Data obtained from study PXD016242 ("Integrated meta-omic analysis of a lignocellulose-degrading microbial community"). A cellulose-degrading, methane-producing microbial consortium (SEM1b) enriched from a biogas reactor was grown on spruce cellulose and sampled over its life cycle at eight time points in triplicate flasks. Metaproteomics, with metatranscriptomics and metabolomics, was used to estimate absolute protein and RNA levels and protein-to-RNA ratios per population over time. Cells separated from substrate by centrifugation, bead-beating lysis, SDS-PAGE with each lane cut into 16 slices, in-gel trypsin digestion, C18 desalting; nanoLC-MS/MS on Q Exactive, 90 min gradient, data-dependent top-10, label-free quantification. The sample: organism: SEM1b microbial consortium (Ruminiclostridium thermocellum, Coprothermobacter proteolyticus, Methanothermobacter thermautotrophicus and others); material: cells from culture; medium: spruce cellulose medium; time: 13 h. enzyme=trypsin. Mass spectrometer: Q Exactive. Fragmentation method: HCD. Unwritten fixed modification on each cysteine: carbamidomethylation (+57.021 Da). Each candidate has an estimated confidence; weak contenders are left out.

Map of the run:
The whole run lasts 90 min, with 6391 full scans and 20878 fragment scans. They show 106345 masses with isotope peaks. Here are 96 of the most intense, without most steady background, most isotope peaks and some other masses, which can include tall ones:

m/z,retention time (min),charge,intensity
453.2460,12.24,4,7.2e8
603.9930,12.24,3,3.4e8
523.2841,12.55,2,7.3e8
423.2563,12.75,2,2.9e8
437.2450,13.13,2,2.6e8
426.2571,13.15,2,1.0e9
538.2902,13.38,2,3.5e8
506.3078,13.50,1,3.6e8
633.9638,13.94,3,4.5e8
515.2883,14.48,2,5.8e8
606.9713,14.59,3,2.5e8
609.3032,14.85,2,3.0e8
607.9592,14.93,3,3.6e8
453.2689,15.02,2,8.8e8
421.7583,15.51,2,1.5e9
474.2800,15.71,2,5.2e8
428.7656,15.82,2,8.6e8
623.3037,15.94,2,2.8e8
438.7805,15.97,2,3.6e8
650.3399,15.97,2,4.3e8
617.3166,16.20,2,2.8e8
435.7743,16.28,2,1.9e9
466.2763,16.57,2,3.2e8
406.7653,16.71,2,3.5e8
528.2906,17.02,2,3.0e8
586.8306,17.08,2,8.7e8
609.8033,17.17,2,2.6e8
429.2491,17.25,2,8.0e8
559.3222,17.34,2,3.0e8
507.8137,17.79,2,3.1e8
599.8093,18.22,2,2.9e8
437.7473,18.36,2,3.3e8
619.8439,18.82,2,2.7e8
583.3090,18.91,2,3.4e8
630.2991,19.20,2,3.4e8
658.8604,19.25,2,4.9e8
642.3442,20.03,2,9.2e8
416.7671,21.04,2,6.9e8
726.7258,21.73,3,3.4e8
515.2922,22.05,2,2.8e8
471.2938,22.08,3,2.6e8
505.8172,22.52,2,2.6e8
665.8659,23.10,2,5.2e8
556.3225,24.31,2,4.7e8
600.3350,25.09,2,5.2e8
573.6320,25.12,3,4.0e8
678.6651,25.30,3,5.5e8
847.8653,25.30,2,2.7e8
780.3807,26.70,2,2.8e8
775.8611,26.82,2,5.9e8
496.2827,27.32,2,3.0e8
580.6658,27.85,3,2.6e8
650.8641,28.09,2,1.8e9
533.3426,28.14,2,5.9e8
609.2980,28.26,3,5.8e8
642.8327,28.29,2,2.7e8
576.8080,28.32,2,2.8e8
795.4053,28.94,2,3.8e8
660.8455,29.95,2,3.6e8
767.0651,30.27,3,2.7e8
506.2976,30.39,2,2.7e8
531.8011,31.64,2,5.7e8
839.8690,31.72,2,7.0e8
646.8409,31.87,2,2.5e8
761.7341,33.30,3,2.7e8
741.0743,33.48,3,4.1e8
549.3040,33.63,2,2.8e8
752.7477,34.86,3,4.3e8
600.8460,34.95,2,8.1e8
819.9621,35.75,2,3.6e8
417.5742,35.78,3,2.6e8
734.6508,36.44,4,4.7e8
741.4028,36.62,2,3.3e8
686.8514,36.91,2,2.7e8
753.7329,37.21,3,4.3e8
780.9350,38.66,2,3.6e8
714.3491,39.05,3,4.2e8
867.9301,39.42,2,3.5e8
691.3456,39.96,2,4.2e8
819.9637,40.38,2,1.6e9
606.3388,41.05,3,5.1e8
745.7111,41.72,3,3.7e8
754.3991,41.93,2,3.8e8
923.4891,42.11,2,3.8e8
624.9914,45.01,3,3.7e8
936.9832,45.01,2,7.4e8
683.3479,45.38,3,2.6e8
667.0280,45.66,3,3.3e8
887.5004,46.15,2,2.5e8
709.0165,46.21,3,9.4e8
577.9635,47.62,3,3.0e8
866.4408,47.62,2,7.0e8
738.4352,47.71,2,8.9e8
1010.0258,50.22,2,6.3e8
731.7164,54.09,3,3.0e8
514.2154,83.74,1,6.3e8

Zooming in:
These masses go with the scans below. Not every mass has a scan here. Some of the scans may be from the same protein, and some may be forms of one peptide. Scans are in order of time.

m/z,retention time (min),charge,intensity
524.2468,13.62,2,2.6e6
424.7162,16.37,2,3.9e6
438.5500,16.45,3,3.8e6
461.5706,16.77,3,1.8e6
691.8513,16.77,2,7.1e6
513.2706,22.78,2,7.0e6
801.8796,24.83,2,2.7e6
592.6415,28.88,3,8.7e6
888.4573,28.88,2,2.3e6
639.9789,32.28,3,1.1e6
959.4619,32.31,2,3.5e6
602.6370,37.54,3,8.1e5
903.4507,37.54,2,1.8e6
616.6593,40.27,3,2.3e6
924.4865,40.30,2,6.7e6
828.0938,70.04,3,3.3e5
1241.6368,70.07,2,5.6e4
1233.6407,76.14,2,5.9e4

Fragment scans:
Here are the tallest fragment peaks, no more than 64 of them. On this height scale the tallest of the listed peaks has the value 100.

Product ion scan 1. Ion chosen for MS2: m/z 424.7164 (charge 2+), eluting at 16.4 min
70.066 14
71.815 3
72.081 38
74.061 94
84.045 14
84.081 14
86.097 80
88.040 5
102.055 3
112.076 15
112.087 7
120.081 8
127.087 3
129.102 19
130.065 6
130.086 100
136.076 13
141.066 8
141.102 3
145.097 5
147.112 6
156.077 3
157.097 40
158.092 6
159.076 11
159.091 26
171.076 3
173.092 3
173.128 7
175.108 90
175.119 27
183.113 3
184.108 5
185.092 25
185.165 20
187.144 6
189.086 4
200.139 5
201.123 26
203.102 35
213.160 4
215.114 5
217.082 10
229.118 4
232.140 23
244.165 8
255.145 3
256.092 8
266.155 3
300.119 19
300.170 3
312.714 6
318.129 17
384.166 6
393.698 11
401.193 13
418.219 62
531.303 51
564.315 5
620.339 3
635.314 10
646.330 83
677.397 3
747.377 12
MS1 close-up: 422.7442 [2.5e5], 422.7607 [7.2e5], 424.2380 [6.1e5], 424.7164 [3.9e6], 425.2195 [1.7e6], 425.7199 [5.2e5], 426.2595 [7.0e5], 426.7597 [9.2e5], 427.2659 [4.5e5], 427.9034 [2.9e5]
Best hit: TTDIWGR (confident)
Explained peaks: 74.061 = a1 | 86.097 = imm(L/I) | 88.040 = imm(D) | 112.087 = imm(R-NH3) | 158.092 = y1-NH3 | 159.091 = imm(W) | 175.108 = a2 | 175.119 = y1 | 185.092 = b2-H2O | 189.086 = int(TD-CO) | 201.123 = int(DI-CO) | 203.102 = b2 | 215.114 = y2-NH3 | 217.082 = int(TD) | 229.118 = int(DI) | 232.140 = y2 | 266.155 = y4²⁺ | 300.119 = b3-H2O | 300.170 = int(IW) | 318.129 = b3 | 401.193 = y3-NH3 | 418.219 = y3 | 531.303 = y4 | 646.330 = y5 | 747.377 = y6

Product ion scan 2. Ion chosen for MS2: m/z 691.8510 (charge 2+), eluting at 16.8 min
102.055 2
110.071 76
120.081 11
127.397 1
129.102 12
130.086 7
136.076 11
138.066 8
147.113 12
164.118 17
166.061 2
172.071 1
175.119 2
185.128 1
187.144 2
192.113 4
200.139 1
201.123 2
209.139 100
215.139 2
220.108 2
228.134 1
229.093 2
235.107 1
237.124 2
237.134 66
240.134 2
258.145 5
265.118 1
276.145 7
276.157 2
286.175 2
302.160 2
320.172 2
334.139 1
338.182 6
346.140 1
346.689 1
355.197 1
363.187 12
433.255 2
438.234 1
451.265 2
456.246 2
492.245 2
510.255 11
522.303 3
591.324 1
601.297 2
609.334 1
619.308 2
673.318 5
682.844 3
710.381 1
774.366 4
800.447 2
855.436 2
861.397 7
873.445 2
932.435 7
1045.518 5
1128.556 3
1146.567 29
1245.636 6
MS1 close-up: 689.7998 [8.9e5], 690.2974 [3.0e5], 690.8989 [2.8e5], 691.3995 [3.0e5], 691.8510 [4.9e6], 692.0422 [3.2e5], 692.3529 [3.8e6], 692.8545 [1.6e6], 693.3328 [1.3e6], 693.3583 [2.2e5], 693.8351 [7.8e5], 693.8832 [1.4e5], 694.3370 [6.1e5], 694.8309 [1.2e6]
Best hit: HVTLASTYFSEK (confident)
Explained peaks: 102.055 = imm(E) | 110.071 = imm(H) | 120.081 = imm(F) | 129.102 = y1-H2O | 130.086 = y1-NH3 | 136.076 = imm(Y) | 147.113 = y1 | 185.128 = int(LA) | 187.144 = int(TL-CO) | 201.123 = int(VT) | 209.139 = a2 | 215.139 = int(TL) | 235.107 = int(FS) | 237.124 = int(TY-CO) | 237.134 = b2 | 258.145 = y2-H2O | 265.118 = int(TY) | 276.157 = y2 | 286.175 = int(TLA) | 320.172 = b3-H2O | 338.182 = b3 | 346.689 = b7-H2O²⁺ | 363.187 = y3 | 433.255 = b4-H2O | 451.265 = b4 | 492.245 = y4-H2O | 510.255 = y4 | 522.303 = b5 | 591.324 = b6-H2O | 609.334 = b6 | 673.318 = y5 | 682.844 = prec-H2O²⁺ | 710.381 = b7 | 774.366 = y6 | 855.436 = b8-H2O | 861.397 = y7 | 873.445 = b8 | 932.435 = y8 | 1045.518 = y9 | 1128.556 = y10-H2O | 1146.567 = y10 | 1245.636 = y11

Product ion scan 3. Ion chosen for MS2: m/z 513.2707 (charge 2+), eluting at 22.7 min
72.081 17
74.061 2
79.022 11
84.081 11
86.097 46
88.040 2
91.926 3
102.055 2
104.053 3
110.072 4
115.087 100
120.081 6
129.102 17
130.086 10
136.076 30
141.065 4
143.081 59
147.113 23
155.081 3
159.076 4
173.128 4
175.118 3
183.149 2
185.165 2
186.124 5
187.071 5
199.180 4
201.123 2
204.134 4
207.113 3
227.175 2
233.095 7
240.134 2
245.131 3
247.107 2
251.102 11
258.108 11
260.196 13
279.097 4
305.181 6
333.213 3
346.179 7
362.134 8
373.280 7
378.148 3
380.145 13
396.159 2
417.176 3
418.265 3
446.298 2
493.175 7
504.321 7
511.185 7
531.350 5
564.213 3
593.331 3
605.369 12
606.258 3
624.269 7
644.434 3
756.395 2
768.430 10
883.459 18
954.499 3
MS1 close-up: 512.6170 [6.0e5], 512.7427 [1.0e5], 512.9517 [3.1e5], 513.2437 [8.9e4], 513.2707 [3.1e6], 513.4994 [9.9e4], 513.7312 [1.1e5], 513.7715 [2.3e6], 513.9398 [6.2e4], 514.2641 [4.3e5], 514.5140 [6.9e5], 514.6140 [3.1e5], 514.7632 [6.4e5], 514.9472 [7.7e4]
Best hit: AADYTMLIK (confident)
Explained peaks: 74.061 = imm(T) | 84.081 = imm(K-NH3) | 86.097 = imm(L/I) | 88.040 = imm(D) | 104.053 = imm(M) | 115.087 = a2 | 129.102 = y1-H2O | 130.086 = y1-NH3 | 136.076 = imm(Y) | 143.081 = b2 | 147.113 = y1 | 159.076 = int(AD-CO) | 187.071 = int(AD) | 199.180 = int(LI-CO) | 227.175 = int(LI) | 233.095 = int(TM) | 245.131 = int(ML) | 251.102 = int(DY-CO) | 258.108 = b3 | 260.196 = y2 | 279.097 = int(DY) | 346.179 = int(TML) | 362.134 = int(DYT-H2O) | 373.280 = y3 | 378.148 = int(YTM-H2O) | 380.145 = int(DYT) | 396.159 = int(YTM) | 504.321 = y4 | 511.185 = int(DYTM) | 605.369 = y5 | 768.430 = y6 | 883.459 = y7 | 954.499 = y8

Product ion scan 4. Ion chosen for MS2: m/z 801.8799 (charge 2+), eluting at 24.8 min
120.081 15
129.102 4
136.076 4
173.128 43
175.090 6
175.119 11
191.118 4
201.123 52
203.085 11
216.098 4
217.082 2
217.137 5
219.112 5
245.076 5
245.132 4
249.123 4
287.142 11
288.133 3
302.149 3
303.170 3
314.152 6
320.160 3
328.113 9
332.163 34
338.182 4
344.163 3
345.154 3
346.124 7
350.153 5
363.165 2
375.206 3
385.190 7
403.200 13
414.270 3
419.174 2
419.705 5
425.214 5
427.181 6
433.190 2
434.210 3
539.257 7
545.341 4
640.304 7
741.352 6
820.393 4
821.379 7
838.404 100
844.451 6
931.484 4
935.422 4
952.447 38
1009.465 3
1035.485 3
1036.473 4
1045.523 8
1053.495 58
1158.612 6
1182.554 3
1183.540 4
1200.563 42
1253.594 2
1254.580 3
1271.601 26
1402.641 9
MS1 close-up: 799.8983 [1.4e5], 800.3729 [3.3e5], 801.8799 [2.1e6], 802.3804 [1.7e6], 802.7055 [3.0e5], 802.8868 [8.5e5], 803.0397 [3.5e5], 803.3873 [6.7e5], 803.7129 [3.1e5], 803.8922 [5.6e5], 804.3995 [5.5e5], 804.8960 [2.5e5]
Best hit: SLMAFTNPTTNSYR (confident)
Explained peaks: 120.081 = imm(F) | 136.076 = imm(Y) | 173.128 = a2 | 175.090 = int(MA-CO) | 175.119 = y1 | 191.118 = int(AF-CO) | 201.123 = b2 | 203.085 = int(MA) | 216.098 = int(TN) | 217.137 = int(LM-CO) | 219.112 = int(AF) | 245.132 = int(LM) | 249.123 = int(FT) | 302.149 = int(AFT-H2O) | 314.152 = b3-H2O | 320.160 = int(AFT) | 332.163 = b3 | 338.182 = y2 | 345.154 = int(FTN-H2O) | 350.153 = int(MAF) | 363.165 = int(FTN) | 375.206 = a4 | 385.190 = b4-H2O | 403.200 = b4 | 419.705 = y7²⁺ | 425.214 = y3 | 539.257 = y4 | 640.304 = y5 | 741.352 = y6 | 820.393 = y7-H2O | 821.379 = y7-NH3 | 838.404 = y7 | 935.422 = y8-NH3 | 952.447 = y8 | 1035.485 = y9-H2O | 1036.473 = y9-NH3 | 1053.495 = y9 | 1182.554 = y10-H2O | 1183.540 = y10-NH3 | 1200.563 = y10 | 1253.594 = y11-H2O | 1254.580 = y11-NH3 | 1271.601 = y11 | 1402.641 = y12

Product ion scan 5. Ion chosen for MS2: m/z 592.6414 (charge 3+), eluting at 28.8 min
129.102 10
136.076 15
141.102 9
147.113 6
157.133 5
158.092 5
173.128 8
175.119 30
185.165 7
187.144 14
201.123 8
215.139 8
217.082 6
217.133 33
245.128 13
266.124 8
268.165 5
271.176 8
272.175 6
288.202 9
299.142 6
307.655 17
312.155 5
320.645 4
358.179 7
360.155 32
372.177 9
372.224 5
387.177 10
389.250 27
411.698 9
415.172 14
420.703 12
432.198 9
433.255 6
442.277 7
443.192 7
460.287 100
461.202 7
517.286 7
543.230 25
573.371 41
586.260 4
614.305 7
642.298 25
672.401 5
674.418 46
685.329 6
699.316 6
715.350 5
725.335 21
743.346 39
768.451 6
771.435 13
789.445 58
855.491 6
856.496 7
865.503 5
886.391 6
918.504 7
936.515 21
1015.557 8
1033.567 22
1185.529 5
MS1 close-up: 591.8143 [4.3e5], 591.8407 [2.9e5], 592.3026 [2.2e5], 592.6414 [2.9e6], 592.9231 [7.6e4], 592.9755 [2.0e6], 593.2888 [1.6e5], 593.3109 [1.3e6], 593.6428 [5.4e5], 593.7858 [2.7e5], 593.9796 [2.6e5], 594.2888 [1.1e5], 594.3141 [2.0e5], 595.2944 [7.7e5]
Best hit: GGYHQVTPFDTLATLR (confident)
Explained peaks: 136.076 = imm(Y) | 158.092 = y1-NH3 | 173.128 = int(VT-CO) | 175.119 = y1 | 187.144 = int(TL-CO) | 201.123 = int(VT) | 215.139 = int(TL) | 217.082 = int(DT) | 217.133 = int(PF-CO) | 245.128 = int(PF) | 266.124 = int(HQ) | 271.176 = y2-NH3 | 288.202 = y2 | 360.155 = int(PFD) | 372.177 = b7²⁺ | 372.224 = y3-NH3 | 387.177 = a4 | 389.250 = y3 | 411.698 = b8-H2O²⁺ | 415.172 = b4 | 420.703 = b8²⁺ | 442.277 = y4-H2O | 460.287 = y4 | 461.202 = int(TPFD) | 517.286 = y9²⁺ | 543.230 = b5 | 573.371 = y5 | 614.305 = a6 | 642.298 = b6 | 674.418 = y6 | 685.329 = b13-H2O²⁺ | 715.350 = a7 | 725.335 = b7-H2O | 743.346 = b7 | 771.435 = y7-H2O | 789.445 = y7 | 918.504 = y8-H2O | 936.515 = y8 | 1015.557 = y9-H2O | 1033.567 = y9 | 1185.529 = b11-H2O

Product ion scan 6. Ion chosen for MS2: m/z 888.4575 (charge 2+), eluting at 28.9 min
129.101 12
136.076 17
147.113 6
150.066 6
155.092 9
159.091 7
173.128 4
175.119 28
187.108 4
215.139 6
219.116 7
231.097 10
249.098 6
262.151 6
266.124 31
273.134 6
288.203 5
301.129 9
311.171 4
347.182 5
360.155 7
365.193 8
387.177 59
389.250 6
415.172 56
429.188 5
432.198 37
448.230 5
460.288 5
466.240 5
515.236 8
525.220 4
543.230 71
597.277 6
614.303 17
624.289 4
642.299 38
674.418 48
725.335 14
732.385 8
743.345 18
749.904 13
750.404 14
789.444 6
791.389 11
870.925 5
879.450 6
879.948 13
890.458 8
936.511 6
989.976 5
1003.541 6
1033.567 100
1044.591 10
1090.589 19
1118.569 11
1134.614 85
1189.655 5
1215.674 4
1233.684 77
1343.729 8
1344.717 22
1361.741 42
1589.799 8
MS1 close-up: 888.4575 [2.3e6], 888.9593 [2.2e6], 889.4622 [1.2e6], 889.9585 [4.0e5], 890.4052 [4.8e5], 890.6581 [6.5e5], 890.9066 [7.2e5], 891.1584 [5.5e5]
Same neutral mass as scan 5, at another charge and at about the same time. Recurring here: scan 5's y1, y2, y3, y4, y6, y7, y8 and y9.
Best hit: GGYHQVTPFDTLATLR (confident)
Explained peaks: 136.076 = imm(Y) | 175.119 = y1 | 215.139 = int(TL) | 266.124 = int(HQ) | 273.134 = int(YH-CO) | 288.203 = y2 | 301.129 = int(YH) | 360.155 = int(PFD) | 365.193 = int(HQV) | 387.177 = a4 | 389.250 = y3 | 415.172 = b4 | 429.188 = int(YHQ) | 460.288 = y4 | 466.240 = int(HQVT) | 515.236 = a5 | 525.220 = b5-H2O | 543.230 = b5 | 614.303 = a6 | 624.289 = b6-H2O | 642.299 = b6 | 674.418 = y6 | 725.335 = b7-H2O | 743.345 = b7 | 749.904 = y13²⁺ | 750.404 = y13²⁺ 13C | 789.444 = y7 | 879.450 = prec-H2O²⁺ | 879.948 = prec-NH3²⁺ | 936.511 = y8 | 1033.567 = y9 | 1134.614 = y10 | 1215.674 = y11-H2O | 1233.684 = y11 | 1343.729 = y12-H2O | 1344.717 = y12-NH3 | 1361.741 = y12

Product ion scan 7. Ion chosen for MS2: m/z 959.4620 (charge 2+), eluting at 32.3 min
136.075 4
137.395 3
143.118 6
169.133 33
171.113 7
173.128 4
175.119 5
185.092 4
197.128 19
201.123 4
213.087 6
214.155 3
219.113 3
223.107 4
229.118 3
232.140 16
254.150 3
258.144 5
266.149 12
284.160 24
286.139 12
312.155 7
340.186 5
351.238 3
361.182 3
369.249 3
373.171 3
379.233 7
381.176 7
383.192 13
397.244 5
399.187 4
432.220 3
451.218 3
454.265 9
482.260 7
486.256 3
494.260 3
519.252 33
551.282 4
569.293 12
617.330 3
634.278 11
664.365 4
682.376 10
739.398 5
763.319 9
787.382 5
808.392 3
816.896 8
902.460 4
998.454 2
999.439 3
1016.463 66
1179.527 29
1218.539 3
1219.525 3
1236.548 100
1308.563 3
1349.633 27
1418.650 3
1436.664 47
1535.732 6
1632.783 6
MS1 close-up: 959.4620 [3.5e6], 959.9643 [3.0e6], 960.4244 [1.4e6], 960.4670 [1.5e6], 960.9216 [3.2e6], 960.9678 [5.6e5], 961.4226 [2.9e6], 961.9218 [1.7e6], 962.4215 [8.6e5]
Best hit: GLDPVSLGYGPVEDSAEGR (confident)
Explained peaks: 136.075 = imm(Y) | 143.118 = a2 | 169.133 = int(PV-CO) | 171.113 = b2 | 173.128 = int(SL-CO) | 175.119 = y1 | 185.092 = int(DP-CO) | 197.128 = int(PV) | 201.123 = int(SL) | 213.087 = int(DP) | 229.118 = int(LD) | 232.140 = y2 | 254.150 = int(GPV) | 258.144 = a3 | 266.149 = int(PVS-H2O) | 284.160 = int(PVS) | 286.139 = b3 | 312.155 = int(DPV) | 361.182 = y3 | 383.192 = b4 | 397.244 = int(PVSL) | 399.187 = int(DPVS) | 432.220 = y4 | 454.265 = a5 | 482.260 = b5 | 519.252 = y5 | 551.282 = b6-H2O | 569.293 = b6 | 617.330 = int(PVSLGY) | 634.278 = y6 | 664.365 = b7-H2O | 682.376 = b7 | 739.398 = b8 | 763.319 = y7 | 816.896 = y16²⁺ | 902.460 = b9 | 998.454 = y10-H2O | 999.439 = y10-NH3 | 1016.463 = y10 | 1179.527 = y11 | 1218.539 = y12-H2O | 1219.525 = y12-NH3 | 1236.548 = y12 | 1349.633 = y13 | 1418.650 = y14-H2O | 1436.664 = y14 | 1535.732 = y15 | 1632.783 = y16

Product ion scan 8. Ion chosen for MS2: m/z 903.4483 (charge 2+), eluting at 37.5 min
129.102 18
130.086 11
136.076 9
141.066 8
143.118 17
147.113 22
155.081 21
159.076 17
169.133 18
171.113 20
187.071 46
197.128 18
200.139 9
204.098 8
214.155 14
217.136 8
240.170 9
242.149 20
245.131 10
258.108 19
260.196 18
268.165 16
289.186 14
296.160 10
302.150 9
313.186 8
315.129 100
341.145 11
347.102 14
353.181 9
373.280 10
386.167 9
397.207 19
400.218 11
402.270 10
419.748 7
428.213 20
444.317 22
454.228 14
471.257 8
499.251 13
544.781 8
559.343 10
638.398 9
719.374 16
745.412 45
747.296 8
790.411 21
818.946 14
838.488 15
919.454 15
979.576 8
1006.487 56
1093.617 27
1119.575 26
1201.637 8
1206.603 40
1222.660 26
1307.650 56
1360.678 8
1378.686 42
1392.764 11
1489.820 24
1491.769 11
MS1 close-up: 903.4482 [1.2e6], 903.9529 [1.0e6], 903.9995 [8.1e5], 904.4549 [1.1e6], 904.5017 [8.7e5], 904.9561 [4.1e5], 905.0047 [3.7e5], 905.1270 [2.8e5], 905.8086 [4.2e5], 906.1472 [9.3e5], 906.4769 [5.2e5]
Best hit: GEQLATSLSEACDALLK (confident)
Explained peaks: 129.102 = y1-H2O | 130.086 = y1-NH3 | 147.113 = y1 | 159.076 = a2 | 187.071 = b2 | 214.155 = int(QL-CO) | 242.149 = int(QL) | 258.108 = int(EQ) | 260.196 = y2 | 313.186 = int(QLA) | 315.129 = b3 | 347.102 = int(ACD) | 373.280 = y3 | 400.218 = a4 | 428.213 = b4 | 444.317 = y4 | 471.257 = a5 | 499.251 = b5 | 559.343 = y5 | 719.374 = y6 | 790.411 = y7 | 919.454 = y8 | 1006.487 = y9 | 1119.575 = y10 | 1206.603 = y11 | 1307.650 = y12 | 1360.678 = y13-H2O | 1378.686 = y13 | 1491.769 = y14

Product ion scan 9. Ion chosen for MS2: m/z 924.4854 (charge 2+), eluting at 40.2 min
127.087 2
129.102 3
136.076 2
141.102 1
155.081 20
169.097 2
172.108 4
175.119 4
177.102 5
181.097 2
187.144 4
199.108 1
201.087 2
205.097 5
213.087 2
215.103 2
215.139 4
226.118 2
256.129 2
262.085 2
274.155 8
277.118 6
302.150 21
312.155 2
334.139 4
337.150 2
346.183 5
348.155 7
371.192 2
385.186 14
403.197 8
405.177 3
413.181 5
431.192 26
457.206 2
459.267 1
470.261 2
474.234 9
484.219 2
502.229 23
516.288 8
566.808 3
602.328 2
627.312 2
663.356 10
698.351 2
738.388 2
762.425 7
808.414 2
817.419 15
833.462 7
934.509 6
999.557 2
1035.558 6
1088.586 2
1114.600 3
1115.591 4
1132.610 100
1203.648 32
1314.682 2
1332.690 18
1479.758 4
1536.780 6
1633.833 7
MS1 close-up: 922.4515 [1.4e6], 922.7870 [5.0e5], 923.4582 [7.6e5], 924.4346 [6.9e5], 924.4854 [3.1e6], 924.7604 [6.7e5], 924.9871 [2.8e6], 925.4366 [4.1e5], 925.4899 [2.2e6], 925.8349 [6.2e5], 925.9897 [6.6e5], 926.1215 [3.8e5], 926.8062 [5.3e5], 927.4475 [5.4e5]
Best hit: LTPGFEAPTTAVFGLGNR (confident)
Explained peaks: 127.087 = int(PG-CO) | 141.102 = int(AP-CO) | 155.081 = int(PG) | 169.097 = int(AP) | 175.119 = y1 | 177.102 = int(GF-CO) | 181.097 = int(TP-H2O) | 187.144 = a2 | 199.108 = int(TP) | 201.087 = int(EA) | 205.097 = int(GF) | 215.139 = b2 | 256.129 = int(TPG) | 277.118 = int(FE) | 302.150 = int(PGF) | 334.139 = int(GFE) | 346.183 = y3 | 348.155 = int(FEA) | 371.192 = int(APTT) | 403.197 = int(TPGF) | 405.177 = int(GFEA) | 431.192 = int(PGFE) | 459.267 = y4 | 470.261 = int(PTTAV) | 502.229 = int(PGFEA) | 566.808 = y11²⁺ | 602.328 = y12²⁺ | 627.312 = b6-H2O | 663.356 = y6 | 698.351 = b7-H2O | 762.425 = y7 | 808.414 = y16-H2O²⁺ | 817.419 = y16²⁺ | 833.462 = y8 | 934.509 = y9 | 1035.558 = y10 | 1114.600 = y11-H2O | 1115.591 = y11-NH3 | 1132.610 = y11 | 1203.648 = y12 | 1314.682 = b13-H2O | 1332.690 = b13 | 1479.758 = y14 | 1536.780 = y15 | 1633.833 = y16

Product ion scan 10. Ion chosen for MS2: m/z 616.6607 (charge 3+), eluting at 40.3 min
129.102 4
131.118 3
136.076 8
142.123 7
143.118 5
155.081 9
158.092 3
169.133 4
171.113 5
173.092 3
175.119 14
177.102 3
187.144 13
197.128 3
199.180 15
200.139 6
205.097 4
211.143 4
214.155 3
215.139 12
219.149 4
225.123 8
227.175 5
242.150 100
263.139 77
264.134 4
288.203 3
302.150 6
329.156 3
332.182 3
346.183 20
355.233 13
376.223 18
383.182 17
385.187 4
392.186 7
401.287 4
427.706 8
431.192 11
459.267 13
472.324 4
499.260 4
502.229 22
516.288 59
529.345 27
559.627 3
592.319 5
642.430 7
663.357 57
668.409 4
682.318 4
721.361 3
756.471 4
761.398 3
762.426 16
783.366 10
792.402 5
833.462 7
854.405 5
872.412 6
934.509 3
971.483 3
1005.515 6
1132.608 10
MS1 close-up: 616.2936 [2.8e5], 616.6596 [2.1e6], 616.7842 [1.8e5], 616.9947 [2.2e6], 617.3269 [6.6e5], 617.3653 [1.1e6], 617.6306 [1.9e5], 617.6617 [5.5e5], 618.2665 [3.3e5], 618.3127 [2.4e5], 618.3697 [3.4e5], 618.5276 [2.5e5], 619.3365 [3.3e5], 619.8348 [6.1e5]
The same neutral mass as scan 9, in a different charge state and at about the same time. The peaks in common include scan 9's y1, y3, y4, y6, y7, y8, y9 and y11.
Best hit: LTPGFEAPTTAVFGLGNR (confident)
Explained peaks: 158.092 = y1-NH3 | 175.119 = y1 | 187.144 = a2 | 197.128 = b2-H2O | 215.139 = b2 | 302.150 = int(PGF) | 329.156 = y3-NH3 | 332.182 = y6²⁺ | 346.183 = y3 | 431.192 = int(PGFE) | 459.267 = y4 | 499.260 = y5-NH3 | 502.229 = int(PGFEA) | 663.357 = y6 | 762.426 = y7 | 833.462 = y8 | 934.509 = y9 | 1132.608 = y11

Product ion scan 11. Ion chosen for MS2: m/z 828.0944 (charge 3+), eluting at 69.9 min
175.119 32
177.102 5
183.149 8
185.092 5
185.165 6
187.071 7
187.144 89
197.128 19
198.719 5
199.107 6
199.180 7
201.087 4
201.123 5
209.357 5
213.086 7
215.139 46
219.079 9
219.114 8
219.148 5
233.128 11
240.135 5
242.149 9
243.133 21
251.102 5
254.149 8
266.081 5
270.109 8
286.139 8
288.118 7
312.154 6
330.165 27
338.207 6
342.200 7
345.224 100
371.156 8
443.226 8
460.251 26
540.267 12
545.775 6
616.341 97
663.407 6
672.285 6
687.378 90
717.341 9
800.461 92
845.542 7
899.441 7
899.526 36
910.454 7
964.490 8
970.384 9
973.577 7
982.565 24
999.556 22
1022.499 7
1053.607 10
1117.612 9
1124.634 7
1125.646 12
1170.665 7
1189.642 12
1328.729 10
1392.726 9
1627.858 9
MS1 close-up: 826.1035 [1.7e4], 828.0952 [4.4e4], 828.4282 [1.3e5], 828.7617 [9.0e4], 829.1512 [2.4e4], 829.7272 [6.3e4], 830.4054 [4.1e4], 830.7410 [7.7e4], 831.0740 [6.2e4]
Best hit: TIDATTNPYLGFAAM(ox)VLAGVDGIR (confident)
Explained peaks: 175.119 = y1 | 187.071 = int(DA) | 187.144 = a2 | 197.128 = b2-H2O | 215.139 = b2 | 219.079 = int(AM(ox)) | 219.114 = int(FA) | 242.149 = int(LAG) | 270.109 = int(DAT-H2O) | 286.139 = int(DGI) | 288.118 = int(DAT) | 312.154 = b3-H2O | 330.165 = b3 | 345.224 = y3 | 443.226 = y4-NH3 | 460.251 = y4 | 616.341 = y6 | 687.378 = y7 | 717.341 = b7 | 800.461 = y8 | 899.526 = y9 | 982.565 = y10-CH4SO | 1053.607 = y11-CH4SO | 1117.612 = y11 | 1124.634 = y12-CH4SO | 1328.729 = y14-CH4SO | 1392.726 = y14

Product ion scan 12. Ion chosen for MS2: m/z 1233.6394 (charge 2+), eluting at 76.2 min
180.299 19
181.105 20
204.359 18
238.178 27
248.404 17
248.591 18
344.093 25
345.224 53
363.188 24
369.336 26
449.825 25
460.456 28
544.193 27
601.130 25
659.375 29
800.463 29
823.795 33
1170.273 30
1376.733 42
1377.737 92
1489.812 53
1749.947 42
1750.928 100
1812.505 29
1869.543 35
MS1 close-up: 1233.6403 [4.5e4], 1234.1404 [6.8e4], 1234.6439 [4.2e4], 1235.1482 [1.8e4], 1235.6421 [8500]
Compared with scan 11, the neutral mass is about 16.00 Da lighter. The peaks in common include that scan's y3 and y8. Moved by the same mass: scan 11's y14 to 1376.733.
Best hit: TIDATTNPYLGFAAMVLAGVDGIR (tentative)
Explained peaks: 345.224 = y3 | 800.463 = y8 | 1376.733 = y14 | 1489.812 = y15 | 1749.947 = y17

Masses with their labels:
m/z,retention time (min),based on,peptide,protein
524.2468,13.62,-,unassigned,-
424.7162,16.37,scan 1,TTDIWGR,glnA
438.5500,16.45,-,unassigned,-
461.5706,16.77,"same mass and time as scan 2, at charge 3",HVTLASTYFSEK,glnA
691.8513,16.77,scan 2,HVTLASTYFSEK,glnA
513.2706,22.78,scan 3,AADYTMLIK,glnA
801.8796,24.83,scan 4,SLMAFTNPTTNSYR,glnA
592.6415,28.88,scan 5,GGYHQVTPFDTLATLR,glnA
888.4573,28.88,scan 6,GGYHQVTPFDTLATLR,glnA
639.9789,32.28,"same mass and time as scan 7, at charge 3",GLDPVSLGYGPVEDSAEGR,glnA
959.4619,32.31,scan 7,GLDPVSLGYGPVEDSAEGR,glnA
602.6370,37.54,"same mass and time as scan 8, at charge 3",GEQLATSLSEACDALLK,glnA
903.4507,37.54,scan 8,GEQLATSLSEACDALLK,glnA
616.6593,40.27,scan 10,LTPGFEAPTTAVFGLGNR,glnA
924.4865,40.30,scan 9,LTPGFEAPTTAVFGLGNR,glnA
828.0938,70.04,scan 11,TIDATTNPYLGFAAM(ox)VLAGVDGIR,glnA
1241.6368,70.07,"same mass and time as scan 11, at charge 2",TIDATTNPYLGFAAM(ox)VLAGVDGIR,glnA
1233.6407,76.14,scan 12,TIDATTNPYLGFAAMVLAGVDGIR (uncertain),"glnA, if the peptide is right"

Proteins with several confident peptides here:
- Scans 1, 2, 3, 4, 5, 6, 7, 8, 9, 10 and 11: 9 peptides of Glutamine synthetase, glutamate--ammonia ligase (glnA, B5Y9Y6, Coprothermobacter proteolyticus). These scans cover residues 22-28, 31-42, 170-185, 223-231, 299-312, 314-331, 353-376 and 378-413 of its 456 residues. Scan 12 may belong here too.